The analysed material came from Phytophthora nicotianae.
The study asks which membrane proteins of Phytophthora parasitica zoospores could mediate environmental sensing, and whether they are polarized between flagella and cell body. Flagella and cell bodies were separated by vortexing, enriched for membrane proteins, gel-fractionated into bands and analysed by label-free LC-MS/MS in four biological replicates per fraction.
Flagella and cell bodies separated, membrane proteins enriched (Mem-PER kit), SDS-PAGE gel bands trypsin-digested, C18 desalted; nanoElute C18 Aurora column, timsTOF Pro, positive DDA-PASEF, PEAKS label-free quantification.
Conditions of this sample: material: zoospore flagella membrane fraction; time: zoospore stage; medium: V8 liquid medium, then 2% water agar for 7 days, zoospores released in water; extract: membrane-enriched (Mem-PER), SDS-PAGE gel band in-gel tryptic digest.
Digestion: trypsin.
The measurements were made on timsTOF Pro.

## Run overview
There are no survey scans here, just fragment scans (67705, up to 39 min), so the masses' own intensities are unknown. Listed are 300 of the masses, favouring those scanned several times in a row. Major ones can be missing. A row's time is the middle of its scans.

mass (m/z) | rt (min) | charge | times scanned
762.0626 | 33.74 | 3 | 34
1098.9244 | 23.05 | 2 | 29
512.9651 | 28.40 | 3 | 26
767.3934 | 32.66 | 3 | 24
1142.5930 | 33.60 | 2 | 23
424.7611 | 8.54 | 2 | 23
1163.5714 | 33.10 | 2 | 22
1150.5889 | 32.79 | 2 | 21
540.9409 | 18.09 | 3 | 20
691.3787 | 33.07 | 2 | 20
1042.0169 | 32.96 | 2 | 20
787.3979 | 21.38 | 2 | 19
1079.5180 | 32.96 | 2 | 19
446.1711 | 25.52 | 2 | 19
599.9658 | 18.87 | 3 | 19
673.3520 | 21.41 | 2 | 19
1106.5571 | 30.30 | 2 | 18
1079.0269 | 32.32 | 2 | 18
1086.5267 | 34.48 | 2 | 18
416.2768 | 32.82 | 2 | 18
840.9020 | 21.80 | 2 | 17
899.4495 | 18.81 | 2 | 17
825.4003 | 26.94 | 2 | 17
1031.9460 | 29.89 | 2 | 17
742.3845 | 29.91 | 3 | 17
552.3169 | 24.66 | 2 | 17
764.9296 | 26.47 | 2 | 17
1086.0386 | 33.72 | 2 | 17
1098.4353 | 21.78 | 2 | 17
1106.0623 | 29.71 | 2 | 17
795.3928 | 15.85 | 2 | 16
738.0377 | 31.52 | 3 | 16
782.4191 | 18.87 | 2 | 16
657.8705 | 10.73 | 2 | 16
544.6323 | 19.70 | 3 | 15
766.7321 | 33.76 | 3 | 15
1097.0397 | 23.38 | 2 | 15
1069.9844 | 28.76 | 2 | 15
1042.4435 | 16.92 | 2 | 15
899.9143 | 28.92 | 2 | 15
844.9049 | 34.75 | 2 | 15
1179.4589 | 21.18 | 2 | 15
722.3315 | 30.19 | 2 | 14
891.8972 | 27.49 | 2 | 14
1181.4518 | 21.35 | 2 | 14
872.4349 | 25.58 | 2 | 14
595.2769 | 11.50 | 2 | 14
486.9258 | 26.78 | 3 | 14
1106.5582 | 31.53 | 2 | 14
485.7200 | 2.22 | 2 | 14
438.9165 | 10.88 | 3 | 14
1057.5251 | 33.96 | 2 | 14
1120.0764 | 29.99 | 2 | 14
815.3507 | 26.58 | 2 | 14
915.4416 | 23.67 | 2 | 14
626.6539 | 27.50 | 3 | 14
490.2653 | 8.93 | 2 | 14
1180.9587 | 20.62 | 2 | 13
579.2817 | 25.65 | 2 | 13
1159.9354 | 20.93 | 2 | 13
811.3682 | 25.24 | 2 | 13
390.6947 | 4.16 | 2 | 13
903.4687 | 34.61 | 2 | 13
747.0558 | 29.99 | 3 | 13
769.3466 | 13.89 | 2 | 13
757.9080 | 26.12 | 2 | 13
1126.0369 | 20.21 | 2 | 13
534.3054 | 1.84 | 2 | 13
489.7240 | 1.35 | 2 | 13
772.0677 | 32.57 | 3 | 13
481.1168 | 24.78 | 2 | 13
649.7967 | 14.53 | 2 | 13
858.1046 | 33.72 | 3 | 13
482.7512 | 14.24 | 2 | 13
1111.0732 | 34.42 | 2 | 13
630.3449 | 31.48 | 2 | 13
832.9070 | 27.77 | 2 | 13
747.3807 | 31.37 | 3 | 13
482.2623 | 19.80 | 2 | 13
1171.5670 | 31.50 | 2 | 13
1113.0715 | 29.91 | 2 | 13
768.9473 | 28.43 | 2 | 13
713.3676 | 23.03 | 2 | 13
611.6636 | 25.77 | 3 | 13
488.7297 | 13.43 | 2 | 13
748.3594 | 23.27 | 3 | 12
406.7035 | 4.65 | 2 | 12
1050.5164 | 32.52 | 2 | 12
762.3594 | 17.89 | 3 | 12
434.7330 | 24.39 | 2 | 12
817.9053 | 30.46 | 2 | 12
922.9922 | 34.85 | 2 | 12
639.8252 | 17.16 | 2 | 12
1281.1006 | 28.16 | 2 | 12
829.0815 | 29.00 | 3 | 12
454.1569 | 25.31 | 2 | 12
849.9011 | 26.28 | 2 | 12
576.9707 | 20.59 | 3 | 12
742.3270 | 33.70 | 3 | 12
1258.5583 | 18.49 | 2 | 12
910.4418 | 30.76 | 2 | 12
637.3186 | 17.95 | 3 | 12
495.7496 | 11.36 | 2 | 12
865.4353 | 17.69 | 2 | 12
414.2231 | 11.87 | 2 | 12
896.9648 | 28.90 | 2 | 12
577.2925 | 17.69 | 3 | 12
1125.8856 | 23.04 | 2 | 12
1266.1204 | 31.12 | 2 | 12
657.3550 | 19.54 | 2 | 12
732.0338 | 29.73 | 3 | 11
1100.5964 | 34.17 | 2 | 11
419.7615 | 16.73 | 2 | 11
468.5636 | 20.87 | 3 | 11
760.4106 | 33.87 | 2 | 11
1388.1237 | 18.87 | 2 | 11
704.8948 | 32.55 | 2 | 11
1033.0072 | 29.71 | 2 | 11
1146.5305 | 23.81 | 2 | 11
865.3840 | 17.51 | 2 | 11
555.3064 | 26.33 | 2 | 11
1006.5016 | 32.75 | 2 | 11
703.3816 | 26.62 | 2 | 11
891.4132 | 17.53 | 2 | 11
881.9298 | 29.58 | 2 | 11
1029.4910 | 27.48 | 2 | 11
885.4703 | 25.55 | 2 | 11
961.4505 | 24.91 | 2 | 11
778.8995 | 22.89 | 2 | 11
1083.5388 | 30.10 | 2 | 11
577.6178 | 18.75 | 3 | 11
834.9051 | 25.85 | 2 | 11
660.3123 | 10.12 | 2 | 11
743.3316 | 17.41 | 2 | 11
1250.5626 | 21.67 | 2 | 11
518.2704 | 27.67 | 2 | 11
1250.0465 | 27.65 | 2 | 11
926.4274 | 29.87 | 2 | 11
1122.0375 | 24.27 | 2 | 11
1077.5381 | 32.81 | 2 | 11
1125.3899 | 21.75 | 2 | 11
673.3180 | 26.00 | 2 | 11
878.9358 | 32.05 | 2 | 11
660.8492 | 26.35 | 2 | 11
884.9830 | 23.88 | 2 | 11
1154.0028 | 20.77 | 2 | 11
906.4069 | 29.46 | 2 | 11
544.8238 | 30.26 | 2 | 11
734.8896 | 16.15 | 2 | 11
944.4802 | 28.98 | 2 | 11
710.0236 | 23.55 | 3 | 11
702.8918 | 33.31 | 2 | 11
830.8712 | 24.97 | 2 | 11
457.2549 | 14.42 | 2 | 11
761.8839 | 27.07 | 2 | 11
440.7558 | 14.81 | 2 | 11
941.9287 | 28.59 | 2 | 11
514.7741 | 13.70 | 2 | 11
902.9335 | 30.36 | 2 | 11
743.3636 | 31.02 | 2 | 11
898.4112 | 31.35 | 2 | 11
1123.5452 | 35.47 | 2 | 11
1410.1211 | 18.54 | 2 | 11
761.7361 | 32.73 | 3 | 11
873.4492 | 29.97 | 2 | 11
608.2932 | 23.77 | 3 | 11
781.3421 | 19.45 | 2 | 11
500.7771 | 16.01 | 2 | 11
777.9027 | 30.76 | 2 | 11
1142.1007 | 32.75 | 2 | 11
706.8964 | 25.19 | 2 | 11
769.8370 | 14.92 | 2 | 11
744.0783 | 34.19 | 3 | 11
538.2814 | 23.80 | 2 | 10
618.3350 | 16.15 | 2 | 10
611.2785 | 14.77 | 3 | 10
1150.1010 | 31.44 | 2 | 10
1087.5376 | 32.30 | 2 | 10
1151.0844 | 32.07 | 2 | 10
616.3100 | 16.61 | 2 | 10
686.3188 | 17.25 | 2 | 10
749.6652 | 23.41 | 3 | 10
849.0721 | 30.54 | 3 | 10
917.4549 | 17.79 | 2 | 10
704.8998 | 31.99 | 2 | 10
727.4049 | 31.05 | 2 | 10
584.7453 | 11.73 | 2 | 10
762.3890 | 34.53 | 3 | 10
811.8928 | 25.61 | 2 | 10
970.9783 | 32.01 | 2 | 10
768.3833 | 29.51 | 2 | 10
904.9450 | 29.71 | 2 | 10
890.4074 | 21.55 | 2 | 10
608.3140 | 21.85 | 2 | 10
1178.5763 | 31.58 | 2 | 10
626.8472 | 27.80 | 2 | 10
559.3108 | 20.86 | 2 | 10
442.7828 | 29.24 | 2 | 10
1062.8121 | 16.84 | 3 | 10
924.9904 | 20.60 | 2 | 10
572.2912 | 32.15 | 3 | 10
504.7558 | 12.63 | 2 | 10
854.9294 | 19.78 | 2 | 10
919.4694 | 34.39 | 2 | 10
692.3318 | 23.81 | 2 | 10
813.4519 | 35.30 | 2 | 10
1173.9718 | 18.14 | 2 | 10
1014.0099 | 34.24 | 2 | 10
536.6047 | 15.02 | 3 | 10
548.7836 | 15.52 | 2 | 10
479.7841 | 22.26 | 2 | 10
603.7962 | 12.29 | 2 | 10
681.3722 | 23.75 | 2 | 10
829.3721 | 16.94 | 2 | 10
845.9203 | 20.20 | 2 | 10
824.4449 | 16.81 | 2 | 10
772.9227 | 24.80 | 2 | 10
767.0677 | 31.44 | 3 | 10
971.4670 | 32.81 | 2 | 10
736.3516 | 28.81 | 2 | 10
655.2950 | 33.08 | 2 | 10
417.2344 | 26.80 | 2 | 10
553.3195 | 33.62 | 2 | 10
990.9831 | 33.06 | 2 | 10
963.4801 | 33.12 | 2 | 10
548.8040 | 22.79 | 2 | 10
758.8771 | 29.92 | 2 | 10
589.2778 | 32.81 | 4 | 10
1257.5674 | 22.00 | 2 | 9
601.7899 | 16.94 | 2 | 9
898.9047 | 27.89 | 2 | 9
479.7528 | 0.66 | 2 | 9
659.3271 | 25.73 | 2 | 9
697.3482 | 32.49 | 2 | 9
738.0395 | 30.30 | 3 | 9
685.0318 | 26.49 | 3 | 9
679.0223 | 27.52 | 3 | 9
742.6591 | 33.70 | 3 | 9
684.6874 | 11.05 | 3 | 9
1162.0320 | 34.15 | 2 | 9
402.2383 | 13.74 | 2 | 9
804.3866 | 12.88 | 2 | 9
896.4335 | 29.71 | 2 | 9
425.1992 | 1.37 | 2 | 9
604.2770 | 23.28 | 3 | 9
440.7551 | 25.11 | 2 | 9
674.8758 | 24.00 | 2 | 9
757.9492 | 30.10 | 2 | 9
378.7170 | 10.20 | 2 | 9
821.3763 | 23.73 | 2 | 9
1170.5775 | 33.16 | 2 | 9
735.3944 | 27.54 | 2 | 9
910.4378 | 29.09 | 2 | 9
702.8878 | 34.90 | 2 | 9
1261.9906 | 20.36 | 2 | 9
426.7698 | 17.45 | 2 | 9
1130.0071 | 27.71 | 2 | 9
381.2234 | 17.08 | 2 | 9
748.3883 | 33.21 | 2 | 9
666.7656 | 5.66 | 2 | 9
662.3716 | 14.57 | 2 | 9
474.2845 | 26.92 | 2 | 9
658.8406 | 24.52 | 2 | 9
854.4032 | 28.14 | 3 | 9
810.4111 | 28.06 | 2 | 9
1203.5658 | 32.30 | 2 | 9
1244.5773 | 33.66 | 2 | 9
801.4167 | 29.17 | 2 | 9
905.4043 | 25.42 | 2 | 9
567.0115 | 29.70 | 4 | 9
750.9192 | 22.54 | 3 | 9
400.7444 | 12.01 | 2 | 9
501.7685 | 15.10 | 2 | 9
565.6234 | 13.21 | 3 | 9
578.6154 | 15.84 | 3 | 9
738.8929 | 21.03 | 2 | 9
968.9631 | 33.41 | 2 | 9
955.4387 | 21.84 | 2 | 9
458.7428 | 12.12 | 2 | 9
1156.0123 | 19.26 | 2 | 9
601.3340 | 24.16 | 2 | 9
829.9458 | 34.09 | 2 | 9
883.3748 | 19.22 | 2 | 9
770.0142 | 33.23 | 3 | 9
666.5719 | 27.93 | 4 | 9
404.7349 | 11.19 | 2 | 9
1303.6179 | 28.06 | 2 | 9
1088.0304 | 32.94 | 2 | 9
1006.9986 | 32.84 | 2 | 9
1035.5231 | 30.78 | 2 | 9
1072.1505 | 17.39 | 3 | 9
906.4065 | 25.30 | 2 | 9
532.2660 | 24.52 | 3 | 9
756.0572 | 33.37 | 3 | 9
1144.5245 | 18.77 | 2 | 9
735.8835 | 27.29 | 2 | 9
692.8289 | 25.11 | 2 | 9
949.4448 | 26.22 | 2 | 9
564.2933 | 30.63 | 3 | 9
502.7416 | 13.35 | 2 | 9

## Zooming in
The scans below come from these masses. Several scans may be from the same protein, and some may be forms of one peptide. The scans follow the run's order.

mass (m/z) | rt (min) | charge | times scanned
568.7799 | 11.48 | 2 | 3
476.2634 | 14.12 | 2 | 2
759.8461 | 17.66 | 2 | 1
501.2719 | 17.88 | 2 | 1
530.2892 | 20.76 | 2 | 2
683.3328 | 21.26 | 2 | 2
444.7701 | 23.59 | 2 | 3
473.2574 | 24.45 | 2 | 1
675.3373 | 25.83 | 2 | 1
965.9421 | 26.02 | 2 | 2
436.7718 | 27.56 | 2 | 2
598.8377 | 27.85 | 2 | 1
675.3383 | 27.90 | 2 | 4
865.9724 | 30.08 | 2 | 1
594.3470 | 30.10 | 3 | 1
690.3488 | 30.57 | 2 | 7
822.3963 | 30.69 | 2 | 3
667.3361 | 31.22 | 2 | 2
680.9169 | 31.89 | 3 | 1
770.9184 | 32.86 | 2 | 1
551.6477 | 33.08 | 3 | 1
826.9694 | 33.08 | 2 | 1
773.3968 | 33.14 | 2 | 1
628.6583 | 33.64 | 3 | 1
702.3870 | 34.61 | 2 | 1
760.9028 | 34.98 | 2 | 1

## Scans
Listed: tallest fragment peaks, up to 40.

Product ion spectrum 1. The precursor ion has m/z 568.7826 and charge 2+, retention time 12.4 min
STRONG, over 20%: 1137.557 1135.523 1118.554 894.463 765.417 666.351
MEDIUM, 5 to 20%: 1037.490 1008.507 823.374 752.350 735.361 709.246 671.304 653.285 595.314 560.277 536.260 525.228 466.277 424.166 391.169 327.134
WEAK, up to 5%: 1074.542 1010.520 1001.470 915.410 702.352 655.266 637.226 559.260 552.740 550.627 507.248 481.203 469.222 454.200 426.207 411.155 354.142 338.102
Assignment: QNEVAEVYGK
P(correct): 0.99
Fragment ions:
  595.314 y5
  666.351 y6
  765.417 y7
  894.463 y8
  1008.507 y9
  671.304 b6
  354.142 b3-H2O
  454.200 b4-NH3
  560.277 prec-NH3²⁺

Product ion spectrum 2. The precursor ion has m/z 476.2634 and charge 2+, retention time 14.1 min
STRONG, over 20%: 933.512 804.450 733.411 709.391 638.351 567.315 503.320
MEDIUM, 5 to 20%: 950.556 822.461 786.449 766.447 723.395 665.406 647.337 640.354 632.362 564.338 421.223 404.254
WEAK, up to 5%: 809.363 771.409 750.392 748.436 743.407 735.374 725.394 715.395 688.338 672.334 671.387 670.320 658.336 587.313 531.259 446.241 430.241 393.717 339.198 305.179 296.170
Assignment: ELAAYVASK
P(correct): 0.95
Fragment ions:
  305.179 y3
  404.254 y4
  567.315 y5
  638.351 y6
  709.391 y7
  822.461 y8
  647.337 b6
  804.450 y8-H2O

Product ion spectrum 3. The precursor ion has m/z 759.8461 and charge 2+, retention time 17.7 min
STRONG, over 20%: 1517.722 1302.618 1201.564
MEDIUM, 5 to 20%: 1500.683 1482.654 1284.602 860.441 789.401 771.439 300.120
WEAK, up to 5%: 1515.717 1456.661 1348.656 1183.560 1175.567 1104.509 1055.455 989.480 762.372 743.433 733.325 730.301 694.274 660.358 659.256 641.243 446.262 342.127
Assignment: DTTPDEAEDVEAVK
P(correct): 0.99
Fragment ions:
  446.262 y4
  660.358 y6
  789.401 y7
  860.441 y8
  989.480 y9
  1104.509 y10
  1201.564 y11
  1302.618 y12
  659.256 b6
  1183.560 y11-H2O
  1284.602 y12-H2O
  300.120 b3-H2O
  641.243 b6-H2O

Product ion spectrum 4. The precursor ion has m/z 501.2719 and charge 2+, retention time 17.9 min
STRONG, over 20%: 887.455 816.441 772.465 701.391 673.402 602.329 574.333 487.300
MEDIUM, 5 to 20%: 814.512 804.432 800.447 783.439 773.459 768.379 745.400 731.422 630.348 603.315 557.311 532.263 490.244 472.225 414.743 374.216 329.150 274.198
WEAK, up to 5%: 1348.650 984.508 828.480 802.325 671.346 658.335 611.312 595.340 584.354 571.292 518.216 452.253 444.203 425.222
Assignment: DNVVSIAAGR
P(correct): 0.99
Fragment ions:
  374.216 y4
  487.300 y5
  574.333 y6
  673.402 y7
  772.465 y8
  329.150 b3
  557.311 y6-NH3
  611.312 b6-NH3

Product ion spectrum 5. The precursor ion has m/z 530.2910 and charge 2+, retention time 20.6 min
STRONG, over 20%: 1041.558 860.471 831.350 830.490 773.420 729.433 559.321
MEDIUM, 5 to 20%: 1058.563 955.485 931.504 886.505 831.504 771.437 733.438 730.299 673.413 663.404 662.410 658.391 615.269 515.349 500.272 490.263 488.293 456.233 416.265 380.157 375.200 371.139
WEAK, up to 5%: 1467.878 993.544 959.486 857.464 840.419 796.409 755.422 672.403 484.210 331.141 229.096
Assignment: QAMGIALEAR
P(correct): 0.95
Fragment ions:
  375.200 y3
  559.321 y5
  672.403 y6
  729.433 y7
  860.471 y8
  931.504 y9
  331.141 b3
  371.139 b4-NH3
  796.409 b8-H2O

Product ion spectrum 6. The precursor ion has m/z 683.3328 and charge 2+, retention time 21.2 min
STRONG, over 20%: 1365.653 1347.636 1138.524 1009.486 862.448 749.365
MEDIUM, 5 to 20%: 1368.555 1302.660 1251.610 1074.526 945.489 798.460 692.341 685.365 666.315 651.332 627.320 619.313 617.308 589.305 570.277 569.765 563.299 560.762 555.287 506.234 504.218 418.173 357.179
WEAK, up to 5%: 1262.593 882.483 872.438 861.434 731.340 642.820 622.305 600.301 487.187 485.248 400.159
Assignment: NLEM[Oxidation]IGEM[Oxidation]QLR
P(correct): 0.99
Fragment ions:
  563.299 y4
  692.341 y5
  749.365 y6
  862.448 y7
  1009.486 y8
  1138.524 y9
  569.765 y9²⁺
  1251.610 y10
  357.179 b3
  504.218 b4
  685.365 y6-CH4SO
  945.489 y8-CH4SO
  1074.526 y9-CH4SO
  560.762 y9-H2O²⁺
  487.187 b4-NH3
  651.332 prec-CH4SO²⁺
  1365.653 prec

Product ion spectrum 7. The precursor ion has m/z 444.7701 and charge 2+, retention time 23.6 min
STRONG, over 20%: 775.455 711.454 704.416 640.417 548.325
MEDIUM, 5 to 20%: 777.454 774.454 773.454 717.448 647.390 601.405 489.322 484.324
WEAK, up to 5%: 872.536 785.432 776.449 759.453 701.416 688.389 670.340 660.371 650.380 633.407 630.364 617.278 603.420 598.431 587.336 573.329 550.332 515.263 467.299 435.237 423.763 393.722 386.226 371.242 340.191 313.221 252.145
Assignment: LAGVIM[Oxidation]LR
P(correct): 0.98
Fragment ions:
  435.237 y3
  548.325 y4
  647.390 y5
  704.416 y6
  775.455 y7
  371.242 y3-CH4SO
  484.324 y4-CH4SO
  630.364 y5-NH3
  640.417 y6-CH4SO
  711.454 y7-CH4SO

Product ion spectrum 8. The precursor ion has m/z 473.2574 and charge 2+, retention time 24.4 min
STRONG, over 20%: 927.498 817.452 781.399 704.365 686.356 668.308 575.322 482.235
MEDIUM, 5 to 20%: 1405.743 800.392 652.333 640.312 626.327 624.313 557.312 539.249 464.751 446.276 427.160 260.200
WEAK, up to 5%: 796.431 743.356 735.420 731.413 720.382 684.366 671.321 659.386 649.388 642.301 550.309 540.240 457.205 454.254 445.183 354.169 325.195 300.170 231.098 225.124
Assignment: QLEEWLK
P(correct): 0.95
Fragment ions:
  260.200 y2
  446.276 y3
  575.322 y4
  704.365 y5
  817.452 y6
  557.312 y4-H2O
  686.356 y5-H2O
  225.124 b2-NH3
  354.169 b3-NH3
  482.235 b4-H2O
  668.308 b5-H2O
  781.399 b6-H2O
  464.751 prec-NH3²⁺
  300.170 internal WL

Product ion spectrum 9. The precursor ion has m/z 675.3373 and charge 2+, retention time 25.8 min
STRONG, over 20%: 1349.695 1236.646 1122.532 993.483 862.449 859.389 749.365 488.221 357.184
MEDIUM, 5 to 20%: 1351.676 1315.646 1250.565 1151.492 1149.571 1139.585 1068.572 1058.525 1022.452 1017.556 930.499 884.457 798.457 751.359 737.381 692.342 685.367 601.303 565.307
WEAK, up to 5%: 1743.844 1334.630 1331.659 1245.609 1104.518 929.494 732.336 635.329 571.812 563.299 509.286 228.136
Compared with scan 6, the neutral mass is about 15.99 Da lighter. The peaks in common include that scan's y4, y5, y6 and y7. Shifted by that mass: that scan's b4 to 488.221, y8 to 993.483, y9 to 1122.532.
Assignment: NLEMIGEM[Oxidation]QLR
P(correct): 0.99
Fragment ions:
  563.299 y4
  692.342 y5
  749.365 y6
  862.449 y7
  993.483 y8
  1122.532 y9
  228.136 b2
  488.221 b4
  601.303 b5
  685.367 y6-CH4SO
  732.336 y6-NH3
  929.494 y8-CH4SO
  1104.518 y9-H2O
Probably mixed in: VVEYYDEFASK, 2+, precursor 675.32. Ions: y7 859.389, y8 1022.452, y9 1151.492, y10 1250.565

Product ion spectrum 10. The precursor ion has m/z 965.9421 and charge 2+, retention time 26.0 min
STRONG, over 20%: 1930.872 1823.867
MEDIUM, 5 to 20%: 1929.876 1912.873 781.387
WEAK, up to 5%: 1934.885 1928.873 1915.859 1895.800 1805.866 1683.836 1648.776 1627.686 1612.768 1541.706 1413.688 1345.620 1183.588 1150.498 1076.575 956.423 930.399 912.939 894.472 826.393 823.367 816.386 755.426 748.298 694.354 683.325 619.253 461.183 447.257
Assignment: no peptide assigned

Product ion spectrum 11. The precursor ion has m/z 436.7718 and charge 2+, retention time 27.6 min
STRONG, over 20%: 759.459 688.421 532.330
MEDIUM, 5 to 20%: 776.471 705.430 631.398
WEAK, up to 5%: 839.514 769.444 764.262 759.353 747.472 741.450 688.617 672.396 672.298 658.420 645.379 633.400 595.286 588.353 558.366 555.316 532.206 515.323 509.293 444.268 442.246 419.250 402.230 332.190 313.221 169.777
Relative to scan 7, this peptide measures about 16.00 Da lighter. Moved by the same mass: scan 7's y3 to 419.250, y4 to 532.330, y5 to 631.398, y6 to 688.421, y7 to 759.459.
Assignment: LAGVIMLR
P(correct): 0.99
Fragment ions:
  419.250 y3
  532.330 y4
  631.398 y5
  688.421 y6
  759.459 y7

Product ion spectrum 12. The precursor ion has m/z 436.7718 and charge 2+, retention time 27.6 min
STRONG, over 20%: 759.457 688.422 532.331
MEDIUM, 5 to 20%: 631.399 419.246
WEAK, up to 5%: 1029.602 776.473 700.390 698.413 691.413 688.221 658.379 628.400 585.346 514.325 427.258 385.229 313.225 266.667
The same precursor as scan 11 and at about the same time. Shared peaks include scan 11's y3, y4, y5, y6 and y7.
Assignment: LAGVIMLR
P(correct): 0.99
Fragment ions:
  419.246 y3
  532.331 y4
  266.667 y4²⁺
  631.399 y5
  688.422 y6
  759.457 y7
  585.346 b6

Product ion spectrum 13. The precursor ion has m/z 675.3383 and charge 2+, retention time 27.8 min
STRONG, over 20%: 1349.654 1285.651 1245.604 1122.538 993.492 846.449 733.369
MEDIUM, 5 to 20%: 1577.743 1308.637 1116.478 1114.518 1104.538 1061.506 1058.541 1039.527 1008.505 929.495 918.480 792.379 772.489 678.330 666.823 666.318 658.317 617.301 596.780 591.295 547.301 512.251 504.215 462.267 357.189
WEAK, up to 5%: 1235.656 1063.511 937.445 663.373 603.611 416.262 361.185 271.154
Against scan 6, this peptide measures about 15.99 Da lighter. The peaks in common include that scan's b4. Shifted by that mass: that scan's y4 to 547.301, y6 to 733.369, y7 to 846.449, y8 to 993.492, y9 to 1122.538.
Assignment: NLEM[Oxidation]IGEMQLR
P(correct): 0.99
Fragment ions:
  416.262 y3
  547.301 y4
  733.369 y6
  846.449 y7
  993.492 y8
  1122.538 y9
  504.215 b4
  617.301 b5
  929.495 y8-CH4SO
  1058.541 y9-CH4SO
  1104.538 y9-H2O
  666.318 prec-H2O²⁺
  666.823 prec-NH3²⁺
  1349.654 prec

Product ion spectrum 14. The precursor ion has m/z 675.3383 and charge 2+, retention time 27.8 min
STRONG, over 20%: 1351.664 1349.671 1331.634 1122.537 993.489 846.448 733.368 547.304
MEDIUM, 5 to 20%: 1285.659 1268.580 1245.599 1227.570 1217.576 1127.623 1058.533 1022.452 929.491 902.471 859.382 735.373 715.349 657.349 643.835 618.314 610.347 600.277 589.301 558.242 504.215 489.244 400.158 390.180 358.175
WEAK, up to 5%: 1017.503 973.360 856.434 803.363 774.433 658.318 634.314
Same precursor as scan 13 and at about the same time. Recurring here: that scan's b4, y4, y6, y7, y8 and y9.
Assignment: NLEM[Oxidation]IGEMQLR
P(correct): 0.99
Fragment ions:
  547.304 y4
  733.368 y6
  846.448 y7
  993.489 y8
  1122.537 y9
  618.314 y10²⁺
  504.215 b4
  803.363 b7
  929.491 y8-CH4SO
  1058.533 y9-CH4SO
  600.277 b5-NH3

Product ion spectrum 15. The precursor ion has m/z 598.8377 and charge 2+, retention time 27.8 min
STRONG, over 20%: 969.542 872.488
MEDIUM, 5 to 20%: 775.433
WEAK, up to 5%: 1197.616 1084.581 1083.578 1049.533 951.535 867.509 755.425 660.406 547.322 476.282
Assignment: LNPPDLATSLR
P(correct): 0.99
Fragment ions:
  476.282 y4
  547.322 y5
  660.406 y6
  775.433 y7
  872.488 y8
  969.542 y9
  1083.578 y10
  951.535 y9-H2O

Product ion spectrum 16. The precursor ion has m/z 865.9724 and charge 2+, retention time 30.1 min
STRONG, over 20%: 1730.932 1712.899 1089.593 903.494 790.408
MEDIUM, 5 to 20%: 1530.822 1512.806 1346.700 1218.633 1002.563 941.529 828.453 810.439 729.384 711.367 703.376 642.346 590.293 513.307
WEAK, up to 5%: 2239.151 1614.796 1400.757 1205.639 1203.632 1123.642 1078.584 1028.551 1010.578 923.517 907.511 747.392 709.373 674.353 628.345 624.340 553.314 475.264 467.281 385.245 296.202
Assignment: VTLAQESVISLDTAQR
P(correct): 0.99
Fragment ions:
  475.264 y4
  590.293 y5
  703.376 y6
  790.408 y7
  903.494 y8
  1002.563 y9
  1089.593 y10
  1218.633 y11
  1346.700 y12
  709.373 y13²⁺
  1530.822 y14
  385.245 b4
  513.307 b5
  642.346 b6
  729.384 b7
  828.453 b8
  941.529 b9
  1028.551 b10
  1512.806 y14-H2O
  296.202 b3-H2O
  624.340 b6-H2O
  711.367 b7-H2O
  810.439 b8-H2O
  923.517 b9-H2O
  1123.642 b11-H2O
  1730.932 prec

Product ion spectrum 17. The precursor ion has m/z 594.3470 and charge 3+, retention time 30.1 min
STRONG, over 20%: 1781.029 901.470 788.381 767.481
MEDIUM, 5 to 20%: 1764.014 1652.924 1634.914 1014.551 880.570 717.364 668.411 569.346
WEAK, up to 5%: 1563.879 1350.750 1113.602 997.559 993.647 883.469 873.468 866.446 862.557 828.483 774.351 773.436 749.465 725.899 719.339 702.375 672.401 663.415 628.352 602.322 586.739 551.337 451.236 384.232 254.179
Assignment: KGISTDDALLVVHTLAK
P(correct): 0.99
Fragment ions:
  569.346 y5
  668.411 y6
  767.481 y7
  880.570 y8
  993.647 y9
  1652.924 y16
  602.322 b6
  788.381 b8
  901.470 b9
  451.236 b9²⁺
  1014.551 b10
  725.899 b14²⁺
  1563.879 b15
  1634.914 b16
  551.337 y5-H2O
  749.465 y7-H2O
  862.557 y8-H2O
  773.436 b15-H2O²⁺
  873.468 a9
  1781.029 prec

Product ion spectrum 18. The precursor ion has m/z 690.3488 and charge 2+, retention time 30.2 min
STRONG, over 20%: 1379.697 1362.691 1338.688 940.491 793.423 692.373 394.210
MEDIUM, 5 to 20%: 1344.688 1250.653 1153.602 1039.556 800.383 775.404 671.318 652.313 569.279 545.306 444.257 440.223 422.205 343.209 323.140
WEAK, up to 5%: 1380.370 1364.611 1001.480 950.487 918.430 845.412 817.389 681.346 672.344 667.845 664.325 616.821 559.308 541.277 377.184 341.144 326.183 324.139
Assignment: EPNVFTFTTPAR
P(correct): 0.99
Fragment ions:
  343.209 y3
  444.257 y4
  545.306 y5
  692.373 y6
  793.423 y7
  940.491 y8
  1039.556 y9
  1153.602 y10
  1250.653 y11
  341.144 b3
  326.183 y3-NH3
  775.404 y7-H2O
  616.821 y11-H2O²⁺
  422.205 b4-H2O
  817.389 b7-H2O
  918.430 b8-H2O
  681.346 prec-H2O²⁺
  1379.697 prec

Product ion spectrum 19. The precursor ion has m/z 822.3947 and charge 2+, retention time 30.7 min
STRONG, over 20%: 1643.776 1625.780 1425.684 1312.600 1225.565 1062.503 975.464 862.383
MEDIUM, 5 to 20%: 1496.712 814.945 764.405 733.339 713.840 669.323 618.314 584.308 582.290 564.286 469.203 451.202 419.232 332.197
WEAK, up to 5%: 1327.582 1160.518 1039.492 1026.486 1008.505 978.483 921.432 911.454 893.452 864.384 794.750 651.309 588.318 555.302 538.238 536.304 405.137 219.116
Assignment: FALSYSLEDGDEAVK
P(correct): 0.99
Fragment ions:
  618.314 y6
  733.339 y7
  862.383 y8
  975.464 y9
  1062.503 y10
  1225.565 y11
  1312.600 y12
  1425.684 y13
  1496.712 y14
  219.116 b2
  332.197 b3
  419.232 b4
  582.290 b5
  669.323 b6
  911.454 b8
  1026.486 b9
  1327.582 b12
  564.286 b5-H2O
  651.309 b6-H2O
  764.405 b7-H2O
  893.452 b8-H2O

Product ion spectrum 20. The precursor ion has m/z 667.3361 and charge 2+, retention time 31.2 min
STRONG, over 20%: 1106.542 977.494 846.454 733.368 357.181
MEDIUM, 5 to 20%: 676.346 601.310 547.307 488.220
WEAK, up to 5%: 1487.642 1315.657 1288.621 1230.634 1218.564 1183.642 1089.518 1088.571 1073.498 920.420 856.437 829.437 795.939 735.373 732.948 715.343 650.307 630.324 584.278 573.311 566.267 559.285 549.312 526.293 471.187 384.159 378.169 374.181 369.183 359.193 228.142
Against scan 9, the neutral mass is about 16.00 Da lighter. The peaks in common include scan 9's b4 and b5. Shifted by that mass: that scan's y4 to 547.307, y5 to 676.346, y6 to 733.368, y7 to 846.454, y8 to 977.494.
Assignment: NLEMIGEMQLR
P(correct): 0.99
Fragment ions:
  547.307 y4
  676.346 y5
  733.368 y6
  846.454 y7
  977.494 y8
  1106.542 y9
  357.181 b3
  488.220 b4
  601.310 b5
  829.437 y7-NH3
  1089.518 y9-NH3
  471.187 b4-NH3
  584.278 b5-NH3
  573.311 a5

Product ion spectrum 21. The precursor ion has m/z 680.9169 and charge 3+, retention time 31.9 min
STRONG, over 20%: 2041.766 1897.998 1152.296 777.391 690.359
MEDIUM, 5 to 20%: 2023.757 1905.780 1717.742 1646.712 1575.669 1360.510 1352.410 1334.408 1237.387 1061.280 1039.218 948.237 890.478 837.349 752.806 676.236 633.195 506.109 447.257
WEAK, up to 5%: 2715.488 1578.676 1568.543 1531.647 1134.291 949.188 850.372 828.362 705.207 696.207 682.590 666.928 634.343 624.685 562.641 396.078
Assignment: no reliable match

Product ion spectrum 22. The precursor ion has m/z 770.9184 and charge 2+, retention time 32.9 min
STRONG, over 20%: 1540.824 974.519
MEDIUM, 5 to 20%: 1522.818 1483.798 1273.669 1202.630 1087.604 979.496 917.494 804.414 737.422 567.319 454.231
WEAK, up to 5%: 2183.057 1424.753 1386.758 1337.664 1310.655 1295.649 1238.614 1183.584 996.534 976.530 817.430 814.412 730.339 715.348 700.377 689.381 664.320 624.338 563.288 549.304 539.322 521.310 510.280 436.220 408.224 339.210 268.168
Assignment: GPLADIGIDSENLVK
P(correct): 0.99
Fragment ions:
  689.381 y6
  804.414 y7
  917.494 y8
  974.519 y9
  1087.604 y10
  1202.630 y11
  1273.669 y12
  1386.758 y13
  1483.798 y14
  268.168 b3
  454.231 b5
  567.319 b6
  624.338 b7
  737.422 b8
  1295.649 b13
  436.220 b5-H2O
  549.304 b6-H2O
  539.322 a6
  1540.824 prec

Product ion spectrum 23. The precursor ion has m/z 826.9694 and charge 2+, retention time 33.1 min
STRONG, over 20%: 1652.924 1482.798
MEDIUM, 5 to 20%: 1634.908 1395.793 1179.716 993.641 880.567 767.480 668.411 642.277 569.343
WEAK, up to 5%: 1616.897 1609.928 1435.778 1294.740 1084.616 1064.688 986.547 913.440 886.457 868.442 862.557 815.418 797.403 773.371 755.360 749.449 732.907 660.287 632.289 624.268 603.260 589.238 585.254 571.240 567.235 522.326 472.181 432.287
Relative to scan 17, the neutral mass is about 128.09 Da lighter. Recurring here: that scan's y5, y6, y7, y8 and y9. Moved by the same mass: that scan's b8 to 660.287 (b7 here), b9 to 773.371 (b8 here), b10 to 886.457 (b9 here), b15 to 1435.778 (b14 here).
Assignment: GISTDDALLVVHTLAK
P(correct): 0.99
Fragment ions:
  432.287 y4
  569.343 y5
  668.411 y6
  767.480 y7
  880.567 y8
  993.641 y9
  1064.688 y10
  1179.716 y11
  1294.740 y12
  1395.793 y13
  660.287 b7
  773.371 b8
  886.457 b9
  1435.778 b14
  862.557 y8-H2O
  732.907 y14-H2O²⁺
  571.240 b6-H2O
  642.277 b7-H2O
  755.360 b8-H2O
  868.442 b9-H2O
  632.289 a7
  1652.924 prec

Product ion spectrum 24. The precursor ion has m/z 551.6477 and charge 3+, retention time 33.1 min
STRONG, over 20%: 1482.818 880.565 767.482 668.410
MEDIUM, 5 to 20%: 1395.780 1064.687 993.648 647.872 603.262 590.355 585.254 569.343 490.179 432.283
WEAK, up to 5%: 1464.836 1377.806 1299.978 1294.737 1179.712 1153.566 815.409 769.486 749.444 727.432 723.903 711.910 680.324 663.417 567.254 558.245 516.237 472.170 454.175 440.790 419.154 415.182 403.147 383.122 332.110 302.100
The same neutral mass as scan 23, at another charge and at about the same time. Shared peaks include scan 23's y6, y7, y8, y9, y10, y11, y12 and y13.
Assignment: GISTDDALLVVHTLAK
P(correct): 0.99
Fragment ions:
  432.283 y4
  569.343 y5
  668.410 y6
  767.482 y7
  880.565 y8
  440.790 y8²⁺
  993.648 y9
  1064.687 y10
  1179.712 y11
  590.355 y11²⁺
  1294.737 y12
  647.872 y12²⁺
  1395.780 y13
  1482.818 y14
  302.100 internal DDA
  332.110 internal TDD
  403.147 internal TDDA
  415.182 internal DDAL

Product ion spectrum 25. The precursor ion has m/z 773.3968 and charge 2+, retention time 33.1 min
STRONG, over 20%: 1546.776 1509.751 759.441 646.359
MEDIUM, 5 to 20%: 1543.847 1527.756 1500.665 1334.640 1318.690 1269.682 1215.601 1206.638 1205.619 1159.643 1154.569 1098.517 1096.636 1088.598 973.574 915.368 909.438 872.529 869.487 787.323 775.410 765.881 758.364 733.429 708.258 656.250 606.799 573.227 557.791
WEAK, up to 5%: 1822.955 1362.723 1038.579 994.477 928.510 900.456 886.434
Assignment: EEQADTLIEQLTR
P(correct): 0.99
Fragment ions:
  646.359 y5
  759.441 y6
  872.529 y7
  973.574 y8
  1088.598 y9
  1159.643 y10
  573.227 b5
  1269.682 y11-H2O
  656.250 b6-H2O

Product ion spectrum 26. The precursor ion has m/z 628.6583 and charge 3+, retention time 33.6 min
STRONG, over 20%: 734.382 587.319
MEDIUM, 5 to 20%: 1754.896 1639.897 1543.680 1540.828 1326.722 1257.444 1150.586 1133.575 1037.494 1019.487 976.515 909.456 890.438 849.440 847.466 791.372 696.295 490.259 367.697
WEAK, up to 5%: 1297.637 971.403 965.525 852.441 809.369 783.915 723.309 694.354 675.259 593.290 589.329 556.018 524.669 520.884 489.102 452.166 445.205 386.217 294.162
Assignment: EDVTNHIVEIFPDSLR
P(correct): 0.99
Fragment ions:
  490.259 y4
  587.319 y5
  294.162 y5²⁺
  734.382 y6
  367.697 y6²⁺
  847.466 y7
  976.515 y8
  1540.828 y13
  1639.897 y14
  1754.896 y15
  696.295 b6
  809.369 b7
  1037.494 b9
  1150.586 b10
  1297.637 b11
  791.372 b7-H2O
  890.438 b8-H2O
  1019.487 b9-H2O

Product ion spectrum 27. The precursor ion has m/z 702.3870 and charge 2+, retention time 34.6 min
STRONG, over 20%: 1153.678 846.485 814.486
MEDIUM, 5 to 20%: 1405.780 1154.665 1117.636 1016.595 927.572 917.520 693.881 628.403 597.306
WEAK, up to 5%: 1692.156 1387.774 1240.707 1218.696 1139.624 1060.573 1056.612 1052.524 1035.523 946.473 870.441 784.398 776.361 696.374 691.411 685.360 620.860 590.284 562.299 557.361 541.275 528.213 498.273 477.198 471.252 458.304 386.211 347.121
Assignment: YSPELWAVLPTK
P(correct): 0.99
Fragment ions:
  458.304 y4
  557.361 y5
  628.403 y6
  814.486 y7
  927.572 y8
  1056.612 y9
  1153.678 y10
  1240.707 y11
  620.860 y11²⁺
  477.198 b4
  590.284 b5
  776.361 b6
  946.473 b8
  693.881 prec-NH3²⁺
  597.306 internal PELWA
  696.374 internal PELWAV
Probably mixed in: WTTVAPSVLFQR, 2+, precursor 702.89. Ions: y7 846.485, y8 917.520, y9 1016.595, y10 1117.636, y11 1218.696

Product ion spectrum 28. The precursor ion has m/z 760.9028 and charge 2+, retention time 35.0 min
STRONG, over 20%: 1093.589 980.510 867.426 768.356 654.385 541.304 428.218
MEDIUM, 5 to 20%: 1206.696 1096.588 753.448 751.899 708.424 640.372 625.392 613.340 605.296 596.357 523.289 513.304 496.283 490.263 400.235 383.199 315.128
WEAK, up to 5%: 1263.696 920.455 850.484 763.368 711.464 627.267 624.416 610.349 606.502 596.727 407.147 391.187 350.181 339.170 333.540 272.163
Assignment: no confident match

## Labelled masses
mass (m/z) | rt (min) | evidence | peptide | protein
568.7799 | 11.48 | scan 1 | QNEVAEVYGK | DUF445 domain-containing protein (A0A0W8CHI8)
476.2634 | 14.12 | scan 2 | ELAAYVASK | P-type ATPase (P-ATPase) Superfamily (A0A0W8DDB6)
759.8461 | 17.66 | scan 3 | DTTPDEAEDVEAVK | P-type ATPase (P-ATPase) Superfamily (A0A0W8DDB6)
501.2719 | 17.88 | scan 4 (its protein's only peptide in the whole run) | DNVVSIAAGR | UVB-resistance protein UVR8 (W2G7C4) (rests on one peptide)
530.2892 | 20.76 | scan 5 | QAMGIALEAR | P-type ATPase (P-ATPase) Superfamily (A0A0W8DDB6)
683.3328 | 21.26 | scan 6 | NLEM[Oxidation]IGEM[Oxidation]QLR | SnoaL-like domain-containing protein (W2NVB4)
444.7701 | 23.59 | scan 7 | LAGVIM[Oxidation]LR | P-type ATPase (P-ATPase) Superfamily (A0A0W8DDB6)
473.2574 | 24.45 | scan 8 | QLEEWLK | DUF445 domain-containing protein (A0A0W8CHI8)
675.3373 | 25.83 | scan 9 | NLEMIGEM[Oxidation]QLR | SnoaL-like domain-containing protein (W2NVB4)
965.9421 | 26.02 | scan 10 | unknown | -
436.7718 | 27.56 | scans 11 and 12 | LAGVIMLR | P-type ATPase (P-ATPase) Superfamily (A0A0W8DDB6)
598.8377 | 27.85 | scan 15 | LNPPDLATSLR | DUF445 domain-containing protein (A0A0W8CHI8)
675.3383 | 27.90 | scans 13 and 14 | NLEM[Oxidation]IGEMQLR | SnoaL-like domain-containing protein (W2NVB4)
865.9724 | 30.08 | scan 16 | VTLAQESVISLDTAQR | P-type ATPase (P-ATPase) Superfamily (A0A0W8DDB6)
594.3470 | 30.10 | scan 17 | KGISTDDALLVVHTLAK | Uncharacterized protein (W2K247)
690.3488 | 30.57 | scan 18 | EPNVFTFTTPAR | P-type ATPase (P-ATPase) Superfamily (A0A0W8DDB6)
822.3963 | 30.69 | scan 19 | FALSYSLEDGDEAVK | SnoaL-like domain-containing protein (W2NVB4)
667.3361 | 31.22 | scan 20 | NLEMIGEMQLR | SnoaL-like domain-containing protein (W2NVB4)
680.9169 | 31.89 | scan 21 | unknown | -
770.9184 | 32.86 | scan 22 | GPLADIGIDSENLVK | DUF445 domain-containing protein (A0A0W8CHI8)
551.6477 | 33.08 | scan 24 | GISTDDALLVVHTLAK | Uncharacterized protein (W2K247)
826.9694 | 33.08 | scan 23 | GISTDDALLVVHTLAK | Uncharacterized protein (W2K247)
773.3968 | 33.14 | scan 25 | EEQADTLIEQLTR | P-type ATPase (P-ATPase) Superfamily (A0A0W8DDB6)
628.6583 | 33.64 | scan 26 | EDVTNHIVEIFPDSLR | DUF445 domain-containing protein (A0A0W8CHI8)
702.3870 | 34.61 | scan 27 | YSPELWAVLPTK | DUF445 domain-containing protein (A0A0W8CHI8)
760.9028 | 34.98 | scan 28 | unknown | -

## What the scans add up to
- Scans 1, 8, 15, 22, 26 and 27: 6 peptides of DUF445 domain-containing protein (AM587_10002628, A0A0W8CHI8). These scans cover residues 22-28, 61-71, 147-161, 266-277, 411-420 and 482-497 of its 561 residues.
- Scans 2, 3, 5, 7, 11, 12, 16, 18 and 25: 7 peptides of P-type ATPase (P-ATPase) Superfamily (AM588_10007592, A0A0W8DDB6). These scans cover residues 101-109, 189-198, 605-617, 947-974 and 985-1006 of its 1029 residues.
- Scans 6, 9, 13, 14, 19 and 20: 2 peptides of SnoaL-like domain-containing protein (AM587_10014834, W2NVB4). These scans cover residues 14-28 and 132-142 of its 153 residues.
- Scans 17, 23 and 24: 2 peptides of Uncharacterized protein (L917_20677, W2K247). These scans cover residues 199-215 of its 338 residues.